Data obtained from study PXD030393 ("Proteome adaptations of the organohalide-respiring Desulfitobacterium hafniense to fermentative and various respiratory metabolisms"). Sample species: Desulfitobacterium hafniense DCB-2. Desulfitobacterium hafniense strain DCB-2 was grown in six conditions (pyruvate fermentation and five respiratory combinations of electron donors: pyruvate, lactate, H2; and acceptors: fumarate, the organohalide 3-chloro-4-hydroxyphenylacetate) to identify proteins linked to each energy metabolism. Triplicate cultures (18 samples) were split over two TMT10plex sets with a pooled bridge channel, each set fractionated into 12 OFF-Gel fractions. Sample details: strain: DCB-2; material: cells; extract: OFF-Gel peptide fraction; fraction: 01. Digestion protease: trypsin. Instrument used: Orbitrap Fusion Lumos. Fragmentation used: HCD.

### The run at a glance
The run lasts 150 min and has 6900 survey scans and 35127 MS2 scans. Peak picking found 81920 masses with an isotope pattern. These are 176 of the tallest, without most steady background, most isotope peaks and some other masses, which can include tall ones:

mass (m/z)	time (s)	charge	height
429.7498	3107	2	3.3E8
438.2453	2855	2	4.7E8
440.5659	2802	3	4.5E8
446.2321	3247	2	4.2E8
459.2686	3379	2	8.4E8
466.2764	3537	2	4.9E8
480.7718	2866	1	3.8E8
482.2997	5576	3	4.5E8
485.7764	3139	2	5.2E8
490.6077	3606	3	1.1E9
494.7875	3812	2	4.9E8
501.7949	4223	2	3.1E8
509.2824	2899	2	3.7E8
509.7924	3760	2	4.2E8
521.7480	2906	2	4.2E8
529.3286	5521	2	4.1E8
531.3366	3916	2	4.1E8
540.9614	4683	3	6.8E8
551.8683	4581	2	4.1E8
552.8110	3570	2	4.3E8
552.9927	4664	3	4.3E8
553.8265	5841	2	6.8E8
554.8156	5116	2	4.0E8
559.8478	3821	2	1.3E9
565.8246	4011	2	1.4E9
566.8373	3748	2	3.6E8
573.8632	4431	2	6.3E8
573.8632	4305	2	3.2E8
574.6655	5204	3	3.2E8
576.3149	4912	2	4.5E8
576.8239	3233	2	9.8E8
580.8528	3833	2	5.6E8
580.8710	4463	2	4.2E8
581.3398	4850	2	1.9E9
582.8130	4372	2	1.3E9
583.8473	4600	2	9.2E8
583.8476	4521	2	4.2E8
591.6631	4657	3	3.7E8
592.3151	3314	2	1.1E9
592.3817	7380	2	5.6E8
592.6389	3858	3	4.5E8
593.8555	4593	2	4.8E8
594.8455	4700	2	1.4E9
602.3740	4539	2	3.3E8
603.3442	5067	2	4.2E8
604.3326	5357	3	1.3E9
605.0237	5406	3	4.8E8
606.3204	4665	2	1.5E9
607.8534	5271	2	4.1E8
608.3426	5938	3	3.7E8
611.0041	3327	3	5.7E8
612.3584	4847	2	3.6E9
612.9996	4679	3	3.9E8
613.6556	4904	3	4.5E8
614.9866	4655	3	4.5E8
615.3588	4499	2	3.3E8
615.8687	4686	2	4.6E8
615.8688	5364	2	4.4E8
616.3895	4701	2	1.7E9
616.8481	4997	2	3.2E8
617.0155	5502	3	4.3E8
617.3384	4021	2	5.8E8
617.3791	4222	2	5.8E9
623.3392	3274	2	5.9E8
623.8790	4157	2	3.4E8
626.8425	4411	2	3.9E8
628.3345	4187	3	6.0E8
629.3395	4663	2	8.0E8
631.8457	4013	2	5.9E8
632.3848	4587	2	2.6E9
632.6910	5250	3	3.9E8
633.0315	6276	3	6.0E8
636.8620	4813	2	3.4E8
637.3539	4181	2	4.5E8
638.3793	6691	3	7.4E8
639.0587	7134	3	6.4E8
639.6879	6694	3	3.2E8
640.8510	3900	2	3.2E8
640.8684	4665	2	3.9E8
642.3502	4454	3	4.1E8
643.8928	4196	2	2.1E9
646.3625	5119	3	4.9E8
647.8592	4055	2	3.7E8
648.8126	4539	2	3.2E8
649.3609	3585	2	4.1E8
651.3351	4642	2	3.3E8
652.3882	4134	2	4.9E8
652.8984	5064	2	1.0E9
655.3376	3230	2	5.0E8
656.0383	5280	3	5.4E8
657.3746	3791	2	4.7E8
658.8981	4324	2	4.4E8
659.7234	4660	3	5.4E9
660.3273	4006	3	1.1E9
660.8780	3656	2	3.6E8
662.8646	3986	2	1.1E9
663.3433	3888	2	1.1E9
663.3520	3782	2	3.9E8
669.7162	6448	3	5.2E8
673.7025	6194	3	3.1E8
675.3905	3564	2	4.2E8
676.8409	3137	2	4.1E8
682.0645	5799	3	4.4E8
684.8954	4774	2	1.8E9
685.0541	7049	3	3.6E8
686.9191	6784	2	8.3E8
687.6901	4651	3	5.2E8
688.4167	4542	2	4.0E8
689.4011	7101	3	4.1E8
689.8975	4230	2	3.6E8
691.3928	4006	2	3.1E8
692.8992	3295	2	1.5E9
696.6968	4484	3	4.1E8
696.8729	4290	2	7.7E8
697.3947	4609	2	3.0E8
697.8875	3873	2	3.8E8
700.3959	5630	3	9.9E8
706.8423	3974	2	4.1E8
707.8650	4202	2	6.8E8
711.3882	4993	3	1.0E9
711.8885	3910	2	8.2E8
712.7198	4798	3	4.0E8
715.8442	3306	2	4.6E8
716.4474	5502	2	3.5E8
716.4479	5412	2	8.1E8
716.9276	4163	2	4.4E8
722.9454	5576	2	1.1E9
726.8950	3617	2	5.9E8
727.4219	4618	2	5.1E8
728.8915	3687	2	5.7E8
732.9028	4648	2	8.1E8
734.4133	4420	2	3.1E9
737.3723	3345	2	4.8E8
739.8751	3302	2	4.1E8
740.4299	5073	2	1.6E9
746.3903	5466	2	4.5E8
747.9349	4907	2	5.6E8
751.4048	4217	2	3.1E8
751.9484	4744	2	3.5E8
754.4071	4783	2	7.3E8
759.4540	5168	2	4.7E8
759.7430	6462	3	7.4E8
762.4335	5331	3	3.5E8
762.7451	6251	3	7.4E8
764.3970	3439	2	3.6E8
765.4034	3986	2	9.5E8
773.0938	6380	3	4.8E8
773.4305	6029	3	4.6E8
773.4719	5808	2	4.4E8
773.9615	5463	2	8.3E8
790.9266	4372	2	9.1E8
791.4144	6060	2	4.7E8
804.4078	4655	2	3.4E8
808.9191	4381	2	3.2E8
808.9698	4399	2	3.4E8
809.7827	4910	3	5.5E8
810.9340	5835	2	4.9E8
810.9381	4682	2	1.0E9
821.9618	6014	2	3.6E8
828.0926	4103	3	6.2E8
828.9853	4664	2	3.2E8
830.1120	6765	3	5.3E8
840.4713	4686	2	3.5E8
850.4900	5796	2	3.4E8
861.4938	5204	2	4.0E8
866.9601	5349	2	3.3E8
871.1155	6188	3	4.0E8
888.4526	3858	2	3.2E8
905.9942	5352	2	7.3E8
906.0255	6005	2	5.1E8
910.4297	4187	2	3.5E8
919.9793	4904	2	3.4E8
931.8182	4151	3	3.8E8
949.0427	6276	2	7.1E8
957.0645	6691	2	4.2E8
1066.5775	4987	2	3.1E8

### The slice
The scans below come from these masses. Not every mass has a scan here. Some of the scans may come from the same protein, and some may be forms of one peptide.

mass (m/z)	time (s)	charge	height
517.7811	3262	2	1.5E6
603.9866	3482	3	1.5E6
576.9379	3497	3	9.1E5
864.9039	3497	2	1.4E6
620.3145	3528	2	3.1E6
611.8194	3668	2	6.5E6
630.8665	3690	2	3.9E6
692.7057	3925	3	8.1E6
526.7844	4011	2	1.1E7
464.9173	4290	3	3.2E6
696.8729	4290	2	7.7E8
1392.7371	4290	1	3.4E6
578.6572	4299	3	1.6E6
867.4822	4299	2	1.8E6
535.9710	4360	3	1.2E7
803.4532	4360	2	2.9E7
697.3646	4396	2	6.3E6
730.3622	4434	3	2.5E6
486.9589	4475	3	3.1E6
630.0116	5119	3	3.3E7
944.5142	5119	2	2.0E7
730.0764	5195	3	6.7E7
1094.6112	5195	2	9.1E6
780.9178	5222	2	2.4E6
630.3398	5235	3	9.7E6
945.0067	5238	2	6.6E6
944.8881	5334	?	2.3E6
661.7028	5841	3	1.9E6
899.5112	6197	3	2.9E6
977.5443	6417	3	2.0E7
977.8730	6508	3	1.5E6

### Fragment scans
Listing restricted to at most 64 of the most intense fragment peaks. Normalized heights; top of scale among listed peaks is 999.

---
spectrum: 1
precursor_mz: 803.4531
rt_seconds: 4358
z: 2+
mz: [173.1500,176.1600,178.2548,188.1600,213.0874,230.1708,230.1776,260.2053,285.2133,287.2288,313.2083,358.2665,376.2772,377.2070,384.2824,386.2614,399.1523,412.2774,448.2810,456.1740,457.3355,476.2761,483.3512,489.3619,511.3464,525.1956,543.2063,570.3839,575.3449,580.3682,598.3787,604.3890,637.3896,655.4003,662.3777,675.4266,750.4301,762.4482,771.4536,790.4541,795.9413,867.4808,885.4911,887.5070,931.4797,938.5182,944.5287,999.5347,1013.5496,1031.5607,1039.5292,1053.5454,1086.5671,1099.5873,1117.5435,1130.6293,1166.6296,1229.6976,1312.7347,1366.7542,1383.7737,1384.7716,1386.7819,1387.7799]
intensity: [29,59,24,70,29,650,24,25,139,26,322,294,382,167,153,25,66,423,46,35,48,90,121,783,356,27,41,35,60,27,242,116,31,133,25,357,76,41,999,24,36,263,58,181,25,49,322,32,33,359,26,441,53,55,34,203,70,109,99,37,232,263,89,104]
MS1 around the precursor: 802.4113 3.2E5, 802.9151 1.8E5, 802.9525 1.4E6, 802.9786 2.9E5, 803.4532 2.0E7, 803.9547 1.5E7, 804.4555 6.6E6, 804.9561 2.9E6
Assigned peaks:
230.17 tag ion
358.27 y1-H2O+
376.28 y1+
377.21 b1+
399.15 internal PDAD
412.28 b2-CH4SO+
448.28 a2+
476.28 b2+
489.36 y2+
511.35 b3-CH4SO+
575.34 b3+
598.38 b4-CH4SO+
604.39 y3+
655.40 b5-CH4SO+
662.38 b4+
675.43 y4+
771.45 parent-CH4SO++
790.45 y5+
867.48 b7-CH4SO+
887.51 y6+
931.48 b7+
938.52 b8-CH4SO+
944.53 y7+
1013.55 y8-H2O+
1031.56 y8+
1053.55 b9-CH4SO+
1117.54 b9+
1130.63 y9+
1166.63 b10-CH4SO+
1229.70 y10+
Shortlist:
#1 [TMT6plex]-M[Oxidation]VVSGPDADIK[TMT6plex] (secure, 99%)

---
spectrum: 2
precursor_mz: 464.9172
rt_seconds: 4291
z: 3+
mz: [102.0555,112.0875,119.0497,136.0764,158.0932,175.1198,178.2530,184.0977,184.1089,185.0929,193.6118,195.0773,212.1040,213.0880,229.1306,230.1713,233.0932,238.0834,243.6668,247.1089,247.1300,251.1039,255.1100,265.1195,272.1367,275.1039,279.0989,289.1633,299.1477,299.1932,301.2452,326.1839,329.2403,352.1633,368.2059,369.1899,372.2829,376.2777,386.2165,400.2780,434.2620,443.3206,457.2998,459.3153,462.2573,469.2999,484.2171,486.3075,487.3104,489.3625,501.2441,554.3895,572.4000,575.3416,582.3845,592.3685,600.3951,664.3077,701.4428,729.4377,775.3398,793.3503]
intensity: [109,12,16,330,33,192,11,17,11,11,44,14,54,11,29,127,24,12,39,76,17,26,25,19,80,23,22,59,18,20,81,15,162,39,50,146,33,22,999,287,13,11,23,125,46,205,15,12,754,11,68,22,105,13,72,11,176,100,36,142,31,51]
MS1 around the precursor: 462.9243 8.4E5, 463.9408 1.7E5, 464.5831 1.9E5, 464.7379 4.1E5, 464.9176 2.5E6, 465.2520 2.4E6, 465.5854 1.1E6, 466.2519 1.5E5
Assigned peaks:
102.06 Imm-E
112.09 Imm-R-NH3
136.08 Imm-Y
158.09 y1-NH3+
175.12 y1+
184.11 internal PN-CO
185.09 internal DP-CO
193.61 y3++
212.10 internal PN
213.09 internal DP
230.17 tag ion
251.10 internal YD-CO
272.14 y2-NH3+
279.10 internal YD
289.16 y2+
301.25 a1+
329.24 b1+
368.21 y3-H2O+
369.19 y3-NH3+
372.28 a2+
386.22 y3+
400.28 b2+
459.32 a3+
469.30 b3-H2O+
484.22 y4-NH3+
487.31 b3+
501.24 y4+
572.40 a4+
582.38 b4-H2O+
600.40 b4+
664.31 y5+
701.44 a5+
729.44 b5+
775.34 y6-H2O+
793.35 y6+
Shortlist:
#1 [TMT6plex]-VASIEYDPNR (secure, 99%)

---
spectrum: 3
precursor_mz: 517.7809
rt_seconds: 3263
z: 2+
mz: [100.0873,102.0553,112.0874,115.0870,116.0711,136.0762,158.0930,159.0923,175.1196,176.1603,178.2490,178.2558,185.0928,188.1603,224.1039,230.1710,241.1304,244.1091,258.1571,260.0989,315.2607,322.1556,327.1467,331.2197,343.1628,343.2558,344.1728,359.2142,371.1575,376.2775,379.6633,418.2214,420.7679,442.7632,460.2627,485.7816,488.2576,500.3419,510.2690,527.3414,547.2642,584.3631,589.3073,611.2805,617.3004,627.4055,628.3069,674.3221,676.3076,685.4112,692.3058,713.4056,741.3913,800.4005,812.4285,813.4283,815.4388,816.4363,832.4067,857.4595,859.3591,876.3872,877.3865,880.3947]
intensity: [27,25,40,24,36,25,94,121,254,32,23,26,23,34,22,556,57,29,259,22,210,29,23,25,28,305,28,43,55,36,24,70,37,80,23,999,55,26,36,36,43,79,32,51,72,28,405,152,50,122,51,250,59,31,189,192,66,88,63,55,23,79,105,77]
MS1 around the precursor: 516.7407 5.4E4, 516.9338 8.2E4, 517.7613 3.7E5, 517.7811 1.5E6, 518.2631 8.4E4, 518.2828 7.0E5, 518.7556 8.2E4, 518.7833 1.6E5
Assigned peaks:
102.06 Imm-E
112.09 Imm-R-NH3
158.09 y1-NH3+
175.12 y1+
230.17 tag ion
258.16 y2-CH4SO+
315.26 a1+
322.16 y2+
343.26 b1+
371.16 internal PSGE
485.78 parent-CH4SO++
527.34 b3+
584.36 b4+
628.31 y6-CH4SO+
685.41 a5+
692.31 y6+
713.41 b5+
Shortlist:
#1 [TMT6plex]-LPSGEM[Oxidation]R (secure, 99%)

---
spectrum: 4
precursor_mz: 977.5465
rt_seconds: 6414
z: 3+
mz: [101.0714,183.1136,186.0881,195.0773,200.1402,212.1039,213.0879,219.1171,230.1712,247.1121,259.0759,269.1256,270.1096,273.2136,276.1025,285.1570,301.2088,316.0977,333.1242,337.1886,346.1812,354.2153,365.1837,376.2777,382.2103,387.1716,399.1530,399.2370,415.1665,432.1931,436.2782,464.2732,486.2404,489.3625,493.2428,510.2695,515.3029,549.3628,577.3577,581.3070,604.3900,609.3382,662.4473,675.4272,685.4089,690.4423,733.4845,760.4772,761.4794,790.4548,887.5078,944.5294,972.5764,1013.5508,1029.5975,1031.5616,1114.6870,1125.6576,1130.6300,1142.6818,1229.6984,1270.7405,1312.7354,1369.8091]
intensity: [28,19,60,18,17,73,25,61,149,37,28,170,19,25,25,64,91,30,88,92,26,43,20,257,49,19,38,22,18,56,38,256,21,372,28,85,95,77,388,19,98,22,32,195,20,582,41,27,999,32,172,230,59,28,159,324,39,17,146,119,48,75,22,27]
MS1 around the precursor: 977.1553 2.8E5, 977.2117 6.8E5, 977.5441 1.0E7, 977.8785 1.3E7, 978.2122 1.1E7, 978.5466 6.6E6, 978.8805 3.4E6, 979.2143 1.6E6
Compared with scan 1, the neutral mass is about 1324.73 Da heavier. The peaks in common include scan 1's y3+, y4+, y5+, y6+, y7+, y8+, y9+ and y10+.
Assigned peaks:
101.07 Imm-Q
186.09 internal GQ
212.10 internal PN
213.09 internal PD
219.12 internal M[Oxidation]V-CO
230.17 tag ion
247.11 internal M[Oxidation]V
269.13 internal PNG
270.11 internal GPD
273.21 a1+
276.10 internal QM[Oxidation]
285.16 internal NGL
301.21 b1+
333.12 internal GQM[Oxidation]
346.18 internal M[Oxidation]VV
376.28 y1+
382.21 internal PNGL
399.15 internal PDAD
432.19 internal VGQM[Oxidation]
436.28 a2+
464.27 b2+
489.36 y2+
510.27 internal PNGLQ
549.36 a3+
577.36 b3+
604.39 y3+
609.34 internal PNGLQV
662.45 a4+
675.43 y4+
690.44 b4+
733.48 a5+
761.48 b5+
790.45 y5+
887.51 y6+
944.53 y7+
972.58 b7+
1013.55 y8-H2O+
1029.60 b8+
1031.56 y8+
1114.69 a9+
1125.66 b9-NH3+
1130.63 y9+
1142.68 b9+
1229.70 y10+
1270.74 b10+
1312.74 y11-CH4SO+
1369.81 b11+
Shortlist:
#1 [TMT6plex]-AYILAPNGLQVGQM[Oxidation]VVSGPDADIK[TMT6plex] (secure, 99%)

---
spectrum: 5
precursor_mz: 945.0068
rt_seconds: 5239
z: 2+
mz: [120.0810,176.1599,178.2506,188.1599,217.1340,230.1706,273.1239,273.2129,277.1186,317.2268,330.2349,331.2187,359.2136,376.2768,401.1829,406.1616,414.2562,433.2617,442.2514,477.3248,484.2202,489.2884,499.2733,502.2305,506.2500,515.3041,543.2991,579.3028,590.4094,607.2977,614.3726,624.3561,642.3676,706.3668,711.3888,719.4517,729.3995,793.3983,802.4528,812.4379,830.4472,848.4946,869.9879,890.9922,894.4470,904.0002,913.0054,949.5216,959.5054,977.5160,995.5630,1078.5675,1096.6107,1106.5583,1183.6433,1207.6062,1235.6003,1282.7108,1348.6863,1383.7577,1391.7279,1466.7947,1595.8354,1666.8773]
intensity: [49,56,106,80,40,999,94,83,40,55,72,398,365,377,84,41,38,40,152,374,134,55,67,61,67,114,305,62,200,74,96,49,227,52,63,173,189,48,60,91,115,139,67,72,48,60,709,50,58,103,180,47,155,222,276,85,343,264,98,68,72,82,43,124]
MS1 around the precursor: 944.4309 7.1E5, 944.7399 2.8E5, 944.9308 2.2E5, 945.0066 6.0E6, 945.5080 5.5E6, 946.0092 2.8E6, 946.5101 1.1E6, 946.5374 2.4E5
Assigned peaks:
120.08 Imm-F
230.17 tag ion
331.22 a1+
359.21 b1+
376.28 y1+
406.16 internal FEE
442.25 b2-CH4SO+
477.32 y2+
506.25 b2+
543.30 b3-CH4SO+
579.30 a3+
590.41 y3+
607.30 b3+
642.37 b4-CH4SO+
706.37 b4+
719.45 y4+
729.40 b5-CH4SO+
793.40 b5+
830.45 b6-CH4SO+
848.49 y5+
894.45 b6+
913.01 parent-CH4SO++
977.52 b7-CH4SO+
995.56 y6+
1096.61 y7+
1106.56 b8-CH4SO+
1183.64 y8+
1235.60 b9-CH4SO+
1282.71 y9+
1348.69 b10-CH4SO+
1383.76 y10+
1466.79 y11-CH4SO+
Shortlist:
#1 [TMT6plex]-Q[Deamidated]M[Oxidation]TVSTFEEITK[TMT6plex] (secure, 99%)

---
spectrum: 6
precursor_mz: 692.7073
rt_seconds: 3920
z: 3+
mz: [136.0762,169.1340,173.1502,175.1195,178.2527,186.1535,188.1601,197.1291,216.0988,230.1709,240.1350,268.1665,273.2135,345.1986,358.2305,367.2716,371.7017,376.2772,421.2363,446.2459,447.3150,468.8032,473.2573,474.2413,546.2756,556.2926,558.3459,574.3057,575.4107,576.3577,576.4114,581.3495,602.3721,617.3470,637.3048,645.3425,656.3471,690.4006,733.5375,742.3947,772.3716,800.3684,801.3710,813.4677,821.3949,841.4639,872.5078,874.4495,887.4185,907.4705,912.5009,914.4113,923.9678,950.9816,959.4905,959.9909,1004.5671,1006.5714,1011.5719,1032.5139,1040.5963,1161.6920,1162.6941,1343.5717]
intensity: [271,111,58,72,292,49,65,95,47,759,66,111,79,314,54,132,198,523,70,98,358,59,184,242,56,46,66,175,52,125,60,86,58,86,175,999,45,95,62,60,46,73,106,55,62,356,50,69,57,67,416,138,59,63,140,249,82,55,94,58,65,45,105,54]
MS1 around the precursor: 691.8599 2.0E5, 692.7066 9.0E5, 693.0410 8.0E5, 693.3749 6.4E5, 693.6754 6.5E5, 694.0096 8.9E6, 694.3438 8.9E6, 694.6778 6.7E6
Assigned peaks:
136.08 Imm-Y
230.17 tag ion
345.20 b1+
367.27 y2++
376.28 y1+
446.25 a2+
474.24 b2+
581.35 y6++
637.30 b3+
733.54 y2+
772.37 a4+
800.37 b4+
801.37 b4+ isotope
914.41 b5+
1161.69 y6+
1162.69 y6+ isotope
Shortlist:
#1 [TMT6plex]-DEYYNPESDK[TMT6plex]K[TMT6plex] picked at isotope +1 (secure, 99%)

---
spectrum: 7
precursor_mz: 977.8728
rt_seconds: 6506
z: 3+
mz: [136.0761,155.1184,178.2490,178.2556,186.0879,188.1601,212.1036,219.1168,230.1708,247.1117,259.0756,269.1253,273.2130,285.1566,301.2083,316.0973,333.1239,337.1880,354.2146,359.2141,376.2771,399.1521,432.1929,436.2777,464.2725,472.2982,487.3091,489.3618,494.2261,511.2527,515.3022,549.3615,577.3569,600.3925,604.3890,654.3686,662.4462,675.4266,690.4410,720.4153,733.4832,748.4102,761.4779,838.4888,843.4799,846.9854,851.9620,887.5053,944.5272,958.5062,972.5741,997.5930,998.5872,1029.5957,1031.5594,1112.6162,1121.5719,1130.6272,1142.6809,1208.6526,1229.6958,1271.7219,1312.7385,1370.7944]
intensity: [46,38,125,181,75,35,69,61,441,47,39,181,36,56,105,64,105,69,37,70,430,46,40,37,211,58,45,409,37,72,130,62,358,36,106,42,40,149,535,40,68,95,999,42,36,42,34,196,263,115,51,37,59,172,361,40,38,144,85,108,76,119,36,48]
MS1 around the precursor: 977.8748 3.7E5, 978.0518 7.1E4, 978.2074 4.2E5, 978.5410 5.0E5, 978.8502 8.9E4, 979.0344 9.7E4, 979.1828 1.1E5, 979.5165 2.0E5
Against scan 4, this peptide measures about 0.98 Da heavier. Recurring here: that scan's y2+, y3+, y4+, y6+, y7+, y8+, y9+ and y10+. Moved by the same mass: scan 4's b10+ to 1271.72, b11+ to 1370.79.
Assigned peaks:
136.08 Imm-Y
186.09 internal GQ
212.10 internal PN
219.12 internal M[Oxidation]V-CO
230.17 tag ion
247.11 internal M[Oxidation]V
269.13 internal PNG
273.21 a1+
285.16 internal NGL
301.21 b1+
333.12 internal GQM[Oxidation]
376.28 y1+
399.15 internal PDAD
432.19 internal VGQM[Oxidation]
436.28 a2+
464.27 b2+
489.36 y2+
511.25 internal PNGLQ[Deamidated]
549.36 a3+
577.36 b3+
604.39 y3+
662.45 a4+
675.43 y4+
690.44 b4+
733.48 a5+
761.48 b5+
887.51 y6+
944.53 y7+
972.57 b7+
1029.60 b8+
1031.56 y8+
1112.62 y9-H2O+
1130.63 y9+
1142.68 b9+
1229.70 y10+
1271.72 b10+
1312.74 y11-CH4SO+
1370.79 b11+
Shortlist:
#1 [TMT6plex]-AYILAPNGLQ[Deamidated]VGQM[Oxidation]VVSGPDADIK[TMT6plex] (secure, 99%)

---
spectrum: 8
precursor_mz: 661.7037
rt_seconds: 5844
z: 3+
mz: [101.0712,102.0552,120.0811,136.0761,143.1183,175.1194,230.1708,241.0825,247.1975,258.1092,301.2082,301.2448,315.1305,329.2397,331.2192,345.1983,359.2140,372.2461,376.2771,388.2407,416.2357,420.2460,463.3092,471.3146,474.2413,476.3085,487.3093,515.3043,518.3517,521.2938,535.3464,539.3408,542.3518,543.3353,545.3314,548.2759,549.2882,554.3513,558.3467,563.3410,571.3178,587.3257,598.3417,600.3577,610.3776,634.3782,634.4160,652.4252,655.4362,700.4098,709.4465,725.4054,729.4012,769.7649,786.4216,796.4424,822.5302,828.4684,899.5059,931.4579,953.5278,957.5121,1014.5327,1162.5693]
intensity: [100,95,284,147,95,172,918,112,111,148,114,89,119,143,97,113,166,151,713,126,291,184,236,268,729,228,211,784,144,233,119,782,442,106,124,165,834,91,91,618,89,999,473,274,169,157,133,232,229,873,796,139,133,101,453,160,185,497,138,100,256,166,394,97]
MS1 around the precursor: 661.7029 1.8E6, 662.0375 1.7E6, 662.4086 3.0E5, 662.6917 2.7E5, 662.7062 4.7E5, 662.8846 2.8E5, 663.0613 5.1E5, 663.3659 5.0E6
Assigned peaks:
101.07 Imm-Q
102.06 Imm-E
136.08 Imm-Y
230.17 tag ion
315.13 internal QEG
331.22 a1+
359.21 b1+
376.28 y1+
474.24 b2+
539.34 y2+
587.33 b3+
634.42 y3-H2O+
652.43 y3+
700.41 b4+
709.45 y4+
822.53 y5+
828.47 b5+
957.51 b6+
1014.53 b7+
Shortlist:
#1 [TMT6plex]-EDIIQEGM[Oxidation]IGLYK[TMT6plex] (secure, 99%)

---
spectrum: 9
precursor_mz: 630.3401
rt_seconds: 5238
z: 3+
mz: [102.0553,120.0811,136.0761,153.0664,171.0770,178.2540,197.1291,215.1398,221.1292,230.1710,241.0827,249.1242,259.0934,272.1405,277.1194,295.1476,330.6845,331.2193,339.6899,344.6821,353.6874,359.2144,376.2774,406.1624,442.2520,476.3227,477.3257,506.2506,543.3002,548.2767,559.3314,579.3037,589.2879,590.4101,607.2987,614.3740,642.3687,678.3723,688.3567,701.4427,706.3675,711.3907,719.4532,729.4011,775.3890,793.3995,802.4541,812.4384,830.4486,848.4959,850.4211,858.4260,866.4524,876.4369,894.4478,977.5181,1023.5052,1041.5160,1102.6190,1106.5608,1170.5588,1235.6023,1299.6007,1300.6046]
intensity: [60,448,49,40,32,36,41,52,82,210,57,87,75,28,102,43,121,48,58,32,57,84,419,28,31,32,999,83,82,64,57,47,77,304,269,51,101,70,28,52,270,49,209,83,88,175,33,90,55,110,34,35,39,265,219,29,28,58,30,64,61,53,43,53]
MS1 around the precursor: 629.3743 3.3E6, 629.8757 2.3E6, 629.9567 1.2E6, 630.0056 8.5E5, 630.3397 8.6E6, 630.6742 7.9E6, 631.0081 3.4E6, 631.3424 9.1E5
The same neutral mass as scan 5, in a different charge state and at about the same time. The peaks in common include scan 5's b4+, b5+, b6+, y1+, y2+, y3+, y4+ and y5+.
Assigned peaks:
102.06 Imm-E
120.08 Imm-F
197.13 internal IT-H2O
215.14 internal IT
221.13 internal TF-CO
230.17 tag ion
241.08 internal EE-H2O
249.12 internal TF
259.09 internal EE
277.12 internal FE
331.22 a1+
359.21 b1+
376.28 y1+
406.16 internal FEE
442.25 b2-CH4SO+
477.33 y2+
506.25 b2+
543.30 b3-CH4SO+
579.30 a3+
589.29 b3-H2O+
590.41 y3+
607.30 b3+
642.37 b4-CH4SO+
678.37 a4+
688.36 b4-H2O+
701.44 y4-H2O+
706.37 b4+
719.45 y4+
729.40 b5-CH4SO+
775.39 b5-H2O+
793.40 b5+
830.45 b6-CH4SO+
848.50 y5+
866.45 a6+
876.44 b6-H2O+
894.45 b6+
977.52 b7-CH4SO+
1023.51 b7-H2O+
1041.52 b7+
1106.56 b8-CH4SO+
1170.56 b8+
1235.60 b9-CH4SO+
1299.60 b9+
1300.60 b9+ isotope
Shortlist:
#1 [TMT6plex]-Q[Deamidated]M[Oxidation]TVSTFEEITK[TMT6plex] (secure, 99%)

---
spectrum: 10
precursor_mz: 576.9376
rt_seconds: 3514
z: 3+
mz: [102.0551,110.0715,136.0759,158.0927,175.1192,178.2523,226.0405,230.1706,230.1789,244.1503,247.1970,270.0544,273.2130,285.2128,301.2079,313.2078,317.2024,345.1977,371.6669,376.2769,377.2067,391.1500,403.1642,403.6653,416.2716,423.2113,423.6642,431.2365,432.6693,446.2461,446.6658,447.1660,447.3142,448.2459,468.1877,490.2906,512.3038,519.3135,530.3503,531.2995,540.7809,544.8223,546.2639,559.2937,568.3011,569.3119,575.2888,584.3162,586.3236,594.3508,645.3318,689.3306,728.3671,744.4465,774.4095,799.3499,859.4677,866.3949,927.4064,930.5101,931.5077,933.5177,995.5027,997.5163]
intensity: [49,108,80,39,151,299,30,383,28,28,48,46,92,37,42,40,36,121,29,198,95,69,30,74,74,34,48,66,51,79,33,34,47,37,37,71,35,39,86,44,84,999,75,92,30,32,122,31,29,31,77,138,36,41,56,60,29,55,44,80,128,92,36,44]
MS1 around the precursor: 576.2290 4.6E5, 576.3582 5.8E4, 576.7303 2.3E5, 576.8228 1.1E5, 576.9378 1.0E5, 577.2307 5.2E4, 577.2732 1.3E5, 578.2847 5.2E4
Assigned peaks:
102.06 Imm-E
158.09 y1-NH3+
175.12 y1+
230.17 tag ion
377.21 b1+
431.24 y3+
490.29 b2+
546.26 y4+
586.32 b3-CH4SO+
645.33 y5+
728.37 y6-CH4SO+
866.39 b5+
Shortlist:
#1 [TMT6plex]-M[Oxidation]LC[Carbamidomethyl]SEAM[Oxidation]VDQQR (probable, 90%)

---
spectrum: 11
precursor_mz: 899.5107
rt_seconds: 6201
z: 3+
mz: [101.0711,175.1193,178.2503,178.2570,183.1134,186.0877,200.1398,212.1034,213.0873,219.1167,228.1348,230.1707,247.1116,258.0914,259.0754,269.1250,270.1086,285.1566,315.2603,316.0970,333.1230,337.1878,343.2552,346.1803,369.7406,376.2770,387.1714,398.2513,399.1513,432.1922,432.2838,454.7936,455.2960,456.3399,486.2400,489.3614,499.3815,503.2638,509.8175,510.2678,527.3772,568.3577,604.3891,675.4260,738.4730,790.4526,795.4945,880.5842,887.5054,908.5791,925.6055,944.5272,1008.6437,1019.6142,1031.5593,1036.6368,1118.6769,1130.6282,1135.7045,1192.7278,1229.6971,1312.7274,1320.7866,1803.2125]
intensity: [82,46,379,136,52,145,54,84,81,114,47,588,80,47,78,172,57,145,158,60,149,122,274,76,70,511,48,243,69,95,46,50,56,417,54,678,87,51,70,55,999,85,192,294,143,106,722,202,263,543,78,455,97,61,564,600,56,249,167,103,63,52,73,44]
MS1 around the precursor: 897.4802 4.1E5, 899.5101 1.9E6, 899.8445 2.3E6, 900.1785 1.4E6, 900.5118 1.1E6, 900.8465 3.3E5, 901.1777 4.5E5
Relative to scan 4, the neutral mass is about 234.11 Da lighter. The peaks in common include scan 4's y3+, y4+, y5+, y6+, y7+, y8+, y9+ and y10+. Shifted by that mass: that scan's b3+ to 343.26 (b1+ here), b4+ to 456.34 (b2+ here), b5+ to 527.38 (b3+ here), b7+ to 738.47 (b5+ here), b8+ to 795.49 (b6+ here).
Assigned peaks:
101.07 Imm-Q
186.09 internal GQ
200.14 internal QV-CO
212.10 internal PN
213.09 internal PD
219.12 internal M[Oxidation]V-CO
228.13 internal QV
230.17 tag ion
247.11 internal M[Oxidation]V
269.13 internal PNG
270.11 internal GPD
285.16 internal NGL
315.26 a1+
333.12 internal GQM[Oxidation]
343.26 b1+
346.18 internal M[Oxidation]VV
376.28 y1+
399.15 internal PDAD
432.19 internal VGQM[Oxidation]
456.34 b2+
489.36 y2+
499.38 a3+
510.27 internal PNGLQ
527.38 b3+
604.39 y3+
675.43 y4+
738.47 b5+
790.45 y5+
795.49 b6+
880.58 a7+
887.51 y6+
908.58 b7+
944.53 y7+
1008.64 a8+
1019.61 b8-NH3+
1031.56 y8+
1036.64 b8+
1118.68 b9-NH3+
1130.63 y9+
1135.70 b9+
1192.73 b10+
1229.70 y10+
1312.73 y11-CH4SO+
1320.79 b11+
Shortlist:
#1 [TMT6plex]-ILAPNGLQVGQM[Oxidation]VVSGPDADIK[TMT6plex] (secure, 99%)

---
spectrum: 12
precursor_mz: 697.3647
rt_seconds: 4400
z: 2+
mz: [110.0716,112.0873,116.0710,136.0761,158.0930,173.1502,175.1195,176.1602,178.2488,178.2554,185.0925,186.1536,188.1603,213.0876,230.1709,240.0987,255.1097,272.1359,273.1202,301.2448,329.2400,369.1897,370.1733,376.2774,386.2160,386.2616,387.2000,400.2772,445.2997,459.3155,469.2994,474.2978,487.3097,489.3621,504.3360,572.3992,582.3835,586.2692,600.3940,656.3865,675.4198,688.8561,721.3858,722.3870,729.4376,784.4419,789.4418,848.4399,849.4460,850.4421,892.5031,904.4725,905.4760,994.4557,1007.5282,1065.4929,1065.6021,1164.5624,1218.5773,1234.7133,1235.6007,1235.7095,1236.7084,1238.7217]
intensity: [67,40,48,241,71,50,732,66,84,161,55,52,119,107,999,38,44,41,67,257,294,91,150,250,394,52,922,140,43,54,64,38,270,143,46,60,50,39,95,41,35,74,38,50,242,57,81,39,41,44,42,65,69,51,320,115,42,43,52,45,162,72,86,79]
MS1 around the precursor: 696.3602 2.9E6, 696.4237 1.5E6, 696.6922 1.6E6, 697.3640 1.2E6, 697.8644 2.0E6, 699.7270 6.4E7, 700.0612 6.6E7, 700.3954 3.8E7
Against scan 2, this peptide measures about 0.99 Da heavier. Recurring here: that scan's b1+, b2+, b3+, b4+, b5+ and y1+. Shifted by that mass: scan 2's y3+ to 387.20.
Assigned peaks:
112.09 Imm-R-NH3
136.08 Imm-Y
158.09 y1-NH3+
175.12 y1+
185.09 internal DP-CO
213.09 internal DP
230.17 tag ion
272.14 y2-H2O+
273.12 y2-NH3+
301.24 a1+
329.24 b1+
369.19 y3-H2O+
370.17 y3-NH3+
387.20 y3+
400.28 b2+
459.32 a3+
469.30 b3-H2O+
487.31 b3+
572.40 a4+
582.38 b4-H2O+
600.39 b4+
688.86 parent-NH3++
729.44 b5+
892.50 b6+
994.46 y8+
1007.53 b7+
1065.49 y9+
Shortlist:
#1 [TMT6plex]-VASIEYDPN[Deamidated]R (secure, 98%)

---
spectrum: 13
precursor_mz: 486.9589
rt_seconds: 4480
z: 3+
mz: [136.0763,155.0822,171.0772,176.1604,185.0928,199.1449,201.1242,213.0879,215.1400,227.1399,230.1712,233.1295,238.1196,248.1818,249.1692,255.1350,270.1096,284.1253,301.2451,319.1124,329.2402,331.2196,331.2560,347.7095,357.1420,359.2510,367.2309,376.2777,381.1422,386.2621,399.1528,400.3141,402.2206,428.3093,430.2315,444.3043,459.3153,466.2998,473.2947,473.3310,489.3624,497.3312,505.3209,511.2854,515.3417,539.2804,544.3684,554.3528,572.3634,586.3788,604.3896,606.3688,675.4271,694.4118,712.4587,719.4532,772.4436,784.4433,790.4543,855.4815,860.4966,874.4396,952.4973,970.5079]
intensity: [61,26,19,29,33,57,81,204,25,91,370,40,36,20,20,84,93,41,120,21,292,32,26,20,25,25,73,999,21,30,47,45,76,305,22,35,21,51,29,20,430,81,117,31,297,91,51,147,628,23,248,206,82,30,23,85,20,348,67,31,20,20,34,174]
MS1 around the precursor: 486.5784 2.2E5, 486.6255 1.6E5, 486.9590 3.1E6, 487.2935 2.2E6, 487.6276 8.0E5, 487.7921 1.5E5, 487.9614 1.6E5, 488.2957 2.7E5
Against scan 1, this peptide measures about 147.04 Da lighter. Recurring here: that scan's y1+, y2+, y3+, y4+ and y5+. Shifted by that mass: scan 1's b2+ to 329.24 (b1+ here), b3+ to 428.31 (b2+ here), b4+ to 515.34 (b3+ here), b7+ to 784.44 (b6+ here), b9+ to 970.51 (b8+ here).
Assigned peaks:
155.08 internal GP
185.09 internal PD-CO
213.09 internal PD
230.17 tag ion
270.11 internal GPD
284.13 internal PDA
301.25 a1+
329.24 b1+
357.14 internal SGPD
359.25 y1-NH3+
376.28 y1+
399.15 internal PDAD
400.31 a2+
428.31 b2+
489.36 y2+
497.33 b3-H2O+
515.34 b3+
544.37 a4+
554.35 b4-H2O+
572.36 b4+
586.38 y3-H2O+
604.39 y3+
675.43 y4+
772.44 y5-H2O+
784.44 b6+
790.45 y5+
855.48 b7+
952.50 b8-H2O+
970.51 b8+
Shortlist:
#1 [TMT6plex]-VVSGPDADIK[TMT6plex] (secure, 99%)

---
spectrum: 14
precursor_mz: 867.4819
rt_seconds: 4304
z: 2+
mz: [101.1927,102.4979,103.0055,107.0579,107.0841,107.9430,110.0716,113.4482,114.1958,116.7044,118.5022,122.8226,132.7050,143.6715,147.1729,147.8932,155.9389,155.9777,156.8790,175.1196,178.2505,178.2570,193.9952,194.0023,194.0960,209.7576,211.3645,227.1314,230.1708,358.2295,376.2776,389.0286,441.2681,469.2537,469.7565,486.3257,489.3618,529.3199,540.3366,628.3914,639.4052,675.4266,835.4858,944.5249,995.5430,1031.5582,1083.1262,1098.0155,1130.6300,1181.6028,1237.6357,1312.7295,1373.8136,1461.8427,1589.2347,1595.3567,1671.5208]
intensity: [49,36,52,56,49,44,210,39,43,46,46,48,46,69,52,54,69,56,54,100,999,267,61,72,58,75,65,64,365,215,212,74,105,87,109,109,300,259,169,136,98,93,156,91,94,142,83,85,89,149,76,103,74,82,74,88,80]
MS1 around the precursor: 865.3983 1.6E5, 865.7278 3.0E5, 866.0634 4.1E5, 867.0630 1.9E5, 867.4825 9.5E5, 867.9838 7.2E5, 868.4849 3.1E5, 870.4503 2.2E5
Compared with scan 1, the neutral mass is about 128.06 Da heavier. Shared peaks include that scan's y1+, y2+, y4+, y8+ and y9+.
Assigned peaks:
230.17 tag ion
358.23 b1+
376.28 y1+
441.27 b2-CH4SO+
489.36 y2+
540.34 b3-CH4SO+
639.41 b4-CH4SO+
675.43 y4+
835.49 parent-CH4SO++
995.54 b8-CH4SO+
1031.56 y8+
1130.63 y9+
1181.60 b10-CH4SO+
1312.73 y11-CH4SO+
Shortlist:
#1 [TMT6plex]-QM[Oxidation]VVSGPDADIK[TMT6plex] (secure, 99%)

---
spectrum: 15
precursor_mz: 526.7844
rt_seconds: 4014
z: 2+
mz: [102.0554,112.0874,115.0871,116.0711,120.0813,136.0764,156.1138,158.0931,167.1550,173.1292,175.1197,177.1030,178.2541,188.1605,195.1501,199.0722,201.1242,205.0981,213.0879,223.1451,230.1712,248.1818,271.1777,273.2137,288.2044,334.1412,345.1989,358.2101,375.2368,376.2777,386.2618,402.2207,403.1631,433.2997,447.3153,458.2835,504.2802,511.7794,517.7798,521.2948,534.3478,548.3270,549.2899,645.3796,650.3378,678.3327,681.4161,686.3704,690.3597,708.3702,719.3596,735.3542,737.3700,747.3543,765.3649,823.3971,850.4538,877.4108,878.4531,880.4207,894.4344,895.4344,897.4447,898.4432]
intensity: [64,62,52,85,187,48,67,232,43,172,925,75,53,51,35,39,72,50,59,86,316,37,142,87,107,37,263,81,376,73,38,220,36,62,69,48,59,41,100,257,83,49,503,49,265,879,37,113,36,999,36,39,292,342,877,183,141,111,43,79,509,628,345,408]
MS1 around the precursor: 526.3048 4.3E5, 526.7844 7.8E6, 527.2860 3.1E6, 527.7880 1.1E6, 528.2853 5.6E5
Assigned peaks:
102.06 Imm-E
112.09 Imm-R-NH3
120.08 Imm-F
158.09 y1-NH3+
173.13 internal SI-CO
175.12 y1+
177.10 internal GF-CO
201.12 internal SI
205.10 internal GF
230.17 tag ion
271.18 y2-NH3+
288.20 y2+
334.14 internal GFE
345.20 b1+
358.21 y3-NH3+
375.24 y3+
402.22 b2+
504.28 y4+
517.78 parent-H2O++
521.29 a3+
549.29 b3+
650.34 a4+
678.33 b4+
690.36 y6-H2O+
708.37 y6+
737.37 a5+
747.35 b5-H2O+
765.36 b5+
850.45 a6+
878.45 b6+
Shortlist:
#1 [TMT6plex]-DGFESIR (secure, 99%)

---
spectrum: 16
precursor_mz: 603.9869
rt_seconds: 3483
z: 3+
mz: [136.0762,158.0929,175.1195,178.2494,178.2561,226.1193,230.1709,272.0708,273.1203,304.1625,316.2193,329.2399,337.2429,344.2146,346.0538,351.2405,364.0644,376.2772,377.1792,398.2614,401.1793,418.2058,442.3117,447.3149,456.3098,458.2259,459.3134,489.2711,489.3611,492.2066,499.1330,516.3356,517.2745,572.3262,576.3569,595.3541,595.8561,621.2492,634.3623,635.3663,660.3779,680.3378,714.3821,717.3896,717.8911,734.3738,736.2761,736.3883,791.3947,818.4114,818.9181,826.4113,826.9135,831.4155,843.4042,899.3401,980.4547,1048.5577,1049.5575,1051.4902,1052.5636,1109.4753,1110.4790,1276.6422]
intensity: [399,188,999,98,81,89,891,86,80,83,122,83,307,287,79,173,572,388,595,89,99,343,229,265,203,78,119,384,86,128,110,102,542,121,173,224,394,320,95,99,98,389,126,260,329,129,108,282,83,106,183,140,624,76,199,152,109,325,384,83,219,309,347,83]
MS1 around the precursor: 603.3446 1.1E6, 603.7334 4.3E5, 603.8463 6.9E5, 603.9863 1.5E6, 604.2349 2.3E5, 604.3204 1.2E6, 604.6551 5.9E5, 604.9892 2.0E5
Assigned peaks:
136.08 Imm-Y
158.09 y1-NH3+
175.12 y1+
230.17 tag ion
273.12 y2-NH3+
316.22 a1+
344.21 b1+
351.24 b2++
377.18 y3+
456.31 b4++
492.21 y4+
595.35 b6++
621.25 y5+
717.39 b8++
717.89 b8++ isotope
736.28 y6+
818.41 b10++
818.92 b10++ isotope
899.34 y7+
1109.48 y9+
1110.48 y9+ isotope
Shortlist:
#1 [TMT6plex]-NK[TMT6plex]PIYDEDSDR (secure, 99%)

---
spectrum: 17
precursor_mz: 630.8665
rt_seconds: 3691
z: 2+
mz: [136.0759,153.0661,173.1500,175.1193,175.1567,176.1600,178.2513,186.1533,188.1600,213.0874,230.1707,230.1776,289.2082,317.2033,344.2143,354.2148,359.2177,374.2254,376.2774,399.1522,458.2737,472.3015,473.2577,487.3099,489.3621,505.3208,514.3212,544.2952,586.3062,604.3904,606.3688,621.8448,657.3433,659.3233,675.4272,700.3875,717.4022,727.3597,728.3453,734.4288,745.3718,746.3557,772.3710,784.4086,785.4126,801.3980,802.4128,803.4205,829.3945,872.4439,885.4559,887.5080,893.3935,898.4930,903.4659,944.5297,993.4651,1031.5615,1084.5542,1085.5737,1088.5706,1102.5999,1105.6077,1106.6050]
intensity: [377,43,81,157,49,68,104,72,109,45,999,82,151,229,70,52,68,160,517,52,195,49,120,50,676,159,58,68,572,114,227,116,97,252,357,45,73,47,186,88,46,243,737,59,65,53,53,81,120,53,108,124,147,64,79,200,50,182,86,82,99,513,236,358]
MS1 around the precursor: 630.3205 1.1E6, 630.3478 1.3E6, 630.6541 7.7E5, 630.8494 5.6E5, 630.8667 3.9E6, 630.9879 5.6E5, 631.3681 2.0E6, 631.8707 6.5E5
Relative to scan 13, this peptide measures about 198.14 Da lighter. Shared peaks include that scan's y1+, y2+, y3+ and y4+. Moved by the same mass: scan 13's b3+ to 317.20 (b1+ here), b4+ to 374.23 (b2+ here), b6+ to 586.31 (b4+ here), b7+ to 657.34 (b5+ here), b8+ to 772.37 (b6+ here).
Assigned peaks:
230.17 tag ion
289.21 a1+
317.20 b1+
374.23 b2+
376.28 y1+
399.15 internal PDAD
489.36 y2+
586.31 b4+
604.39 y3+
657.34 b5+
675.43 y4+
772.37 b6+
885.46 b7+
887.51 y6+
944.53 y7+
Shortlist:
#1 [TMT6plex]-SGPDADIK[TMT6plex] (secure, 99%)

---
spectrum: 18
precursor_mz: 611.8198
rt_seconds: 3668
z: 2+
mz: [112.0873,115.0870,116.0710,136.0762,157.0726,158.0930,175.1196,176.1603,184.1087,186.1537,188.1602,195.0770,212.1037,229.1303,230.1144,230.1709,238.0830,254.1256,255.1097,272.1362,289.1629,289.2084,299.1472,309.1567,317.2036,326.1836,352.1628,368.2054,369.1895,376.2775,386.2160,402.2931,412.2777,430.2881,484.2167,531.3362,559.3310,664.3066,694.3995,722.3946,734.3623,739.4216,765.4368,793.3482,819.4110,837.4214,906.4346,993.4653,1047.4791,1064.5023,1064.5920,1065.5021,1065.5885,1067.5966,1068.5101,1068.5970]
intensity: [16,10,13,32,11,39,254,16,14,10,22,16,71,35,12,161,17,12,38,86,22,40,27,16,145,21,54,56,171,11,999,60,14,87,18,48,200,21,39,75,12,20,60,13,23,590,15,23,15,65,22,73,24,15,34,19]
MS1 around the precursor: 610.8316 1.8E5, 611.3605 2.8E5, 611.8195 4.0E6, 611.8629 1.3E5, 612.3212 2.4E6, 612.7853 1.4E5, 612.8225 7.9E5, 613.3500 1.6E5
Against scan 2, this peptide measures about 170.10 Da lighter. The peaks in common include that scan's y1+, y2+, y3+, y5+ and y6+. Shifted by that mass: that scan's b3+ to 317.20 (b1+ here), b4+ to 430.29 (b2+ here), b5+ to 559.33 (b3+ here).
Assigned peaks:
112.09 Imm-R-NH3
136.08 Imm-Y
158.09 y1-NH3+
175.12 y1+
184.11 internal PN-CO
212.10 internal PN
230.17 tag ion
272.14 y2-NH3+
289.16 y2+
289.21 a1+
317.20 b1+
368.21 y3-H2O+
369.19 y3-NH3+
386.22 y3+
402.29 a2+
412.28 b2-H2O+
430.29 b2+
484.22 y4-NH3+
531.34 a3+
559.33 b3+
664.31 y5+
694.40 a4+
722.39 b4+
793.35 y6+
819.41 b5-H2O+
837.42 b5+
906.43 y7+
Shortlist:
#1 [TMT6plex]-SIEYDPNR (secure, 99%)

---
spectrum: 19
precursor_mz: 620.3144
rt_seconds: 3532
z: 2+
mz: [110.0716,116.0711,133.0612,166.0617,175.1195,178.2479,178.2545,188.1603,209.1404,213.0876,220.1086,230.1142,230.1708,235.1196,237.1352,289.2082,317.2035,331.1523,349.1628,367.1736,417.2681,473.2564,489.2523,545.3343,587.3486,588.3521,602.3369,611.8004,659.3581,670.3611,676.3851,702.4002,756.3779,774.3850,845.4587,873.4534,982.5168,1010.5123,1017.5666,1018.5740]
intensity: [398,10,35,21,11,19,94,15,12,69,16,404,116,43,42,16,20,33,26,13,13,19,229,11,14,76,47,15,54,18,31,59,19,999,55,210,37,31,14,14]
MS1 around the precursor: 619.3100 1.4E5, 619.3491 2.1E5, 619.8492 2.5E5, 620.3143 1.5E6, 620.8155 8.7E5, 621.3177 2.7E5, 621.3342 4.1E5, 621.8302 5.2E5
Assigned peaks:
110.07 Imm-H
133.06 y1+
209.14 internal VH-CO
213.09 y2-NH3+
230.11 y2+
230.17 tag ion
235.12 internal HP
237.14 internal VH
289.21 a1+
317.20 b1+
349.16 y3-H2O+
367.17 y3+
489.25 b3+
602.34 b4+
611.80 parent-NH3++
659.36 b5+
756.38 b6-H2O+
774.39 b6+
845.46 a7+
873.45 b7+
982.52 a8+
1010.51 b8+
Shortlist:
#1 [TMT6plex]-SGDLGDVHPN (secure, 99%)

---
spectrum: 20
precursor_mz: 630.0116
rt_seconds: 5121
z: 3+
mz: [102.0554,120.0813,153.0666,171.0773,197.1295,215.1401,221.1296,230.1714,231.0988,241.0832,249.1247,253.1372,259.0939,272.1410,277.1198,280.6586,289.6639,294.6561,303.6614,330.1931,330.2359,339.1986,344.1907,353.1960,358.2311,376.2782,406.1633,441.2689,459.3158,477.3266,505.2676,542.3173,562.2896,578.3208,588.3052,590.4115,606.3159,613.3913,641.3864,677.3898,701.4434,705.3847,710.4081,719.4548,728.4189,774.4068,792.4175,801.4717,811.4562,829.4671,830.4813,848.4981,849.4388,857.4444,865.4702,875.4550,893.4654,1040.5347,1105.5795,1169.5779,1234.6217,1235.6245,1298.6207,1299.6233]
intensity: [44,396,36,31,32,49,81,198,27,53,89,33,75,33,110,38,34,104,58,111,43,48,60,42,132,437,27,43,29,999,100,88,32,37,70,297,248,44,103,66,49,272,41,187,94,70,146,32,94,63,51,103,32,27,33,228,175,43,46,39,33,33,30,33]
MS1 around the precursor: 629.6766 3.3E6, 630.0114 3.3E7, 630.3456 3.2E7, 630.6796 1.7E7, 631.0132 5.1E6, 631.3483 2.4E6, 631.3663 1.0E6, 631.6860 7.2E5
Relative to scan 9, the neutral mass is about 0.99 Da lighter. Recurring here: scan 9's y1+, y2+, y3+, y4+ and y5+. Shifted by that mass: scan 9's b1+ to 358.23, b2+ to 505.27, b3+ to 606.32, b4+ to 705.38, b5+ to 792.42.
Assigned peaks:
102.06 Imm-E
120.08 Imm-F
197.13 internal IT-H2O
215.14 internal IT
221.13 internal TF-CO
230.17 tag ion
231.10 internal EE-CO
241.08 internal EE-H2O
249.12 internal TF
259.09 internal EE
277.12 internal FE
330.24 a1+
358.23 b1+
376.28 y1+
406.16 internal FEE
441.27 b2-CH4SO+
459.32 y2-H2O+
477.33 y2+
505.27 b2+
542.32 b3-CH4SO+
578.32 a3+
588.31 b3-H2O+
590.41 y3+
606.32 b3+
641.39 b4-CH4SO+
677.39 a4+
701.44 y4-H2O+
705.38 b4+
719.45 y4+
728.42 b5-CH4SO+
774.41 b5-H2O+
792.42 b5+
829.47 b6-CH4SO+
830.48 y5-H2O+
848.50 y5+
865.47 a6+
875.46 b6-H2O+
893.47 b6+
1040.53 b7+
1105.58 b8-CH4SO+
1169.58 b8+
1234.62 b9-CH4SO+
1235.62 b9-CH4SO+ isotope
1298.62 b9+
1299.62 b9+ isotope
Shortlist:
#1 [TMT6plex]-QM[Oxidation]TVSTFEEITK[TMT6plex] (secure, 99%)

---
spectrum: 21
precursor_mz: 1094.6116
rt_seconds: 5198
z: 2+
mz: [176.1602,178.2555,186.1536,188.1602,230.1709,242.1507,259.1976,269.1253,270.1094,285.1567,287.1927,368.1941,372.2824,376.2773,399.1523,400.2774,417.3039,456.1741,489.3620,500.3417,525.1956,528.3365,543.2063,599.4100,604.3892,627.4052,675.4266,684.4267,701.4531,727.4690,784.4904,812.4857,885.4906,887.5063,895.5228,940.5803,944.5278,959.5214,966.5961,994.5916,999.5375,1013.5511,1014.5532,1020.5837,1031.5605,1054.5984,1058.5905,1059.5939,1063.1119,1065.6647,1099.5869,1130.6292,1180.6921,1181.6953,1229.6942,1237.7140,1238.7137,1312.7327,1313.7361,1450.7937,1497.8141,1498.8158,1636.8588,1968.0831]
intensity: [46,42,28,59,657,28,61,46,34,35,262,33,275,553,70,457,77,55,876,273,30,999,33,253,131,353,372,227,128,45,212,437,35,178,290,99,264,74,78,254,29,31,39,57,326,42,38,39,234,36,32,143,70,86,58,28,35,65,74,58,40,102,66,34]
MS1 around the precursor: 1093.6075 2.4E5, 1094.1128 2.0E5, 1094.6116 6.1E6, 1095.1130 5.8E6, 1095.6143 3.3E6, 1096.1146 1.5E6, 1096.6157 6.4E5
Relative to scan 14, this peptide measures about 454.26 Da heavier. The peaks in common include that scan's y1+, y2+, y4+, y8+ and y9+. Shifted by that mass: that scan's b1+ to 812.49 (b6+ here).
Assigned peaks:
230.17 tag ion
242.15 internal LQ
259.20 a1+
270.11 internal GPD
285.16 internal QVG
287.19 b1+
372.28 a2+
376.28 y1+
399.15 internal PDAD
400.28 b2+
489.36 y2+
500.34 a3+
528.34 b3+
599.41 a4+
604.39 y3+
627.41 b4+
675.43 y4+
684.43 b5+
784.49 a6+
812.49 b6+
887.51 y6+
895.52 b7-CH4SO+
944.53 y7+
959.52 b7+
994.59 b8-CH4SO+
1013.55 y8-H2O+
1014.55 y8-H2O+ isotope
1031.56 y8+
1058.59 b8+
1059.59 b8+ isotope
1130.63 y9+
1180.69 b10-CH4SO+
1181.70 b10-CH4SO+ isotope
1229.69 y10+
1237.71 b11-CH4SO+
1238.71 b11-CH4SO+ isotope
1312.73 y11-CH4SO+
1313.74 y11-CH4SO+ isotope
1497.81 y13-CH4SO+
Shortlist:
#1 [TMT6plex]-GLQVGQM[Oxidation]VVSGPDADIK[TMT6plex] (secure, 99%)

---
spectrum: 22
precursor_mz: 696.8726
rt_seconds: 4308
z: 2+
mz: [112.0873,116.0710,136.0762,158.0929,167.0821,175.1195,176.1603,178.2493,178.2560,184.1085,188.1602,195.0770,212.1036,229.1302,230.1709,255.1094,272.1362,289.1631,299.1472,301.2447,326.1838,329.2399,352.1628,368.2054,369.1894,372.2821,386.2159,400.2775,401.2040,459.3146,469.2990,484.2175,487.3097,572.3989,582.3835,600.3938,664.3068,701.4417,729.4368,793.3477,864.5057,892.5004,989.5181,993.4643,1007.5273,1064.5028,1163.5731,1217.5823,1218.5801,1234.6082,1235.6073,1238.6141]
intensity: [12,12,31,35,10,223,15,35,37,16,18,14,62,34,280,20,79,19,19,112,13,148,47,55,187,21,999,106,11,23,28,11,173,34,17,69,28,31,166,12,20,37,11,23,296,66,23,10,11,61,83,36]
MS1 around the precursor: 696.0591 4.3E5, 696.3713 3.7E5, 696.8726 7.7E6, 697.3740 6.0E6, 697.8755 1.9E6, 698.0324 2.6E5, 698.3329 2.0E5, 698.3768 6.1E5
The same neutral mass as scan 2, at another charge and at about the same time. Recurring here: that scan's b3+, b4+, b5+, y1+, y2+, y3+, y5+ and y6+.
Assigned peaks:
112.09 Imm-R-NH3
136.08 Imm-Y
158.09 y1-NH3+
175.12 y1+
184.11 internal PN-CO
212.10 internal PN
230.17 tag ion
272.14 y2-NH3+
289.16 y2+
301.24 a1+
329.24 b1+
368.21 y3-H2O+
369.19 y3-NH3+
372.28 a2+
386.22 y3+
400.28 b2+
401.20 internal ASIE
459.31 a3+
469.30 b3-H2O+
484.22 y4-NH3+
487.31 b3+
572.40 a4+
582.38 b4-H2O+
600.39 b4+
664.31 y5+
701.44 a5+
729.44 b5+
793.35 y6+
864.51 a6+
892.50 b6+
989.52 b7-H2O+
993.46 y8+
1007.53 b7+
1064.50 y9+
Shortlist:
#1 [TMT6plex]-VASIEYDPNR (secure, 99%)

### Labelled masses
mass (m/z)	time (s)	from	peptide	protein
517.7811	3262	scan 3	[TMT6plex]-LPSGEM[Oxidation]R	rplB
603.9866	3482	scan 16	[TMT6plex]-NK[TMT6plex]PIYDEDSDR	RNA polymerase, sigma-24 subunit, ECF subfamily (B8G1U6)
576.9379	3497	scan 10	[TMT6plex]-M[Oxidation]LC[Carbamidomethyl]SEAM[Oxidation]VDQQR	Replicative DNA helicase (B8G0I7)
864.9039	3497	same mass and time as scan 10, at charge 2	[TMT6plex]-M[Oxidation]LC[Carbamidomethyl]SEAM[Oxidation]VDQQR	Replicative DNA helicase (B8G0I7)
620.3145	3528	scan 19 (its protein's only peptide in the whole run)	[TMT6plex]-SGDLGDVHPN	L-serine deaminase (B8FS64) (rests on one peptide)
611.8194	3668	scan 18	[TMT6plex]-SIEYDPNR	rplB
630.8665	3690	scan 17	[TMT6plex]-SGPDADIK[TMT6plex]	rplB
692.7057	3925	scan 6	[TMT6plex]-DEYYNPESDK[TMT6plex]K[TMT6plex] picked at isotope +1	Replicative DNA helicase (B8G0I7)
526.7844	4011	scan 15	[TMT6plex]-DGFESIR	Replicative DNA helicase (B8G0I7)
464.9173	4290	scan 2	[TMT6plex]-VASIEYDPNR	rplB
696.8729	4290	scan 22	[TMT6plex]-VASIEYDPNR	rplB
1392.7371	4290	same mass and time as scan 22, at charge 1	[TMT6plex]-VASIEYDPNR	rplB
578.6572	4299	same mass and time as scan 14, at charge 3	[TMT6plex]-QM[Oxidation]VVSGPDADIK[TMT6plex]	rplB
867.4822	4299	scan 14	[TMT6plex]-QM[Oxidation]VVSGPDADIK[TMT6plex]	rplB
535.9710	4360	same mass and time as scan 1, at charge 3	[TMT6plex]-M[Oxidation]VVSGPDADIK[TMT6plex]	rplB
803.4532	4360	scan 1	[TMT6plex]-M[Oxidation]VVSGPDADIK[TMT6plex]	rplB
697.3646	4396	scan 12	[TMT6plex]-VASIEYDPN[Deamidated]R	rplB
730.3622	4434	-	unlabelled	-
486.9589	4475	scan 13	[TMT6plex]-VVSGPDADIK[TMT6plex]	rplB
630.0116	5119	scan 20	[TMT6plex]-QM[Oxidation]TVSTFEEITK[TMT6plex]	rplB
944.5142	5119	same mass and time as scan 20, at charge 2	[TMT6plex]-QM[Oxidation]TVSTFEEITK[TMT6plex]	rplB
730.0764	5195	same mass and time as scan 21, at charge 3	[TMT6plex]-GLQVGQM[Oxidation]VVSGPDADIK[TMT6plex]	rplB
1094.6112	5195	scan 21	[TMT6plex]-GLQVGQM[Oxidation]VVSGPDADIK[TMT6plex]	rplB
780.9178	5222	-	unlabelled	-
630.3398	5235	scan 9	[TMT6plex]-Q[Deamidated]M[Oxidation]TVSTFEEITK[TMT6plex]	rplB
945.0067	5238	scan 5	[TMT6plex]-Q[Deamidated]M[Oxidation]TVSTFEEITK[TMT6plex]	rplB
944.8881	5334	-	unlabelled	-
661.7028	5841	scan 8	[TMT6plex]-EDIIQEGM[Oxidation]IGLYK[TMT6plex]	RNA polymerase, sigma-24 subunit, ECF subfamily (B8G1U6)
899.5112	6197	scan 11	[TMT6plex]-ILAPNGLQVGQM[Oxidation]VVSGPDADIK[TMT6plex]	rplB
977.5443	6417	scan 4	[TMT6plex]-AYILAPNGLQVGQM[Oxidation]VVSGPDADIK[TMT6plex]	rplB
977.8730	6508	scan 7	[TMT6plex]-AYILAPNGLQ[Deamidated]VGQM[Oxidation]VVSGPDADIK[TMT6plex]	rplB

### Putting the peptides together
- Scans 1, 2, 3, 4, 5, 7, 9, 11, 12, 13, 14, 17, 18, 20, 21 and 22: 11 peptides of Large ribosomal subunit protein uL2 (rplB, B8G1W9). These scans cover residues 15-26, 78-87, 102-125 and 176-182 of its 276 residues.
- Scans 6, 10 and 15: 3 peptides of Replicative DNA helicase (Dhaf_4929, B8G0I7). These scans cover residues 154-160, 248-259 and 395-405 of its 444 residues.
- Scans 8 and 16: 2 peptides of RNA polymerase, sigma-24 subunit, ECF subfamily (Dhaf_0402, B8G1U6). These scans cover residues 62-74 and 121-131 of its 217 residues.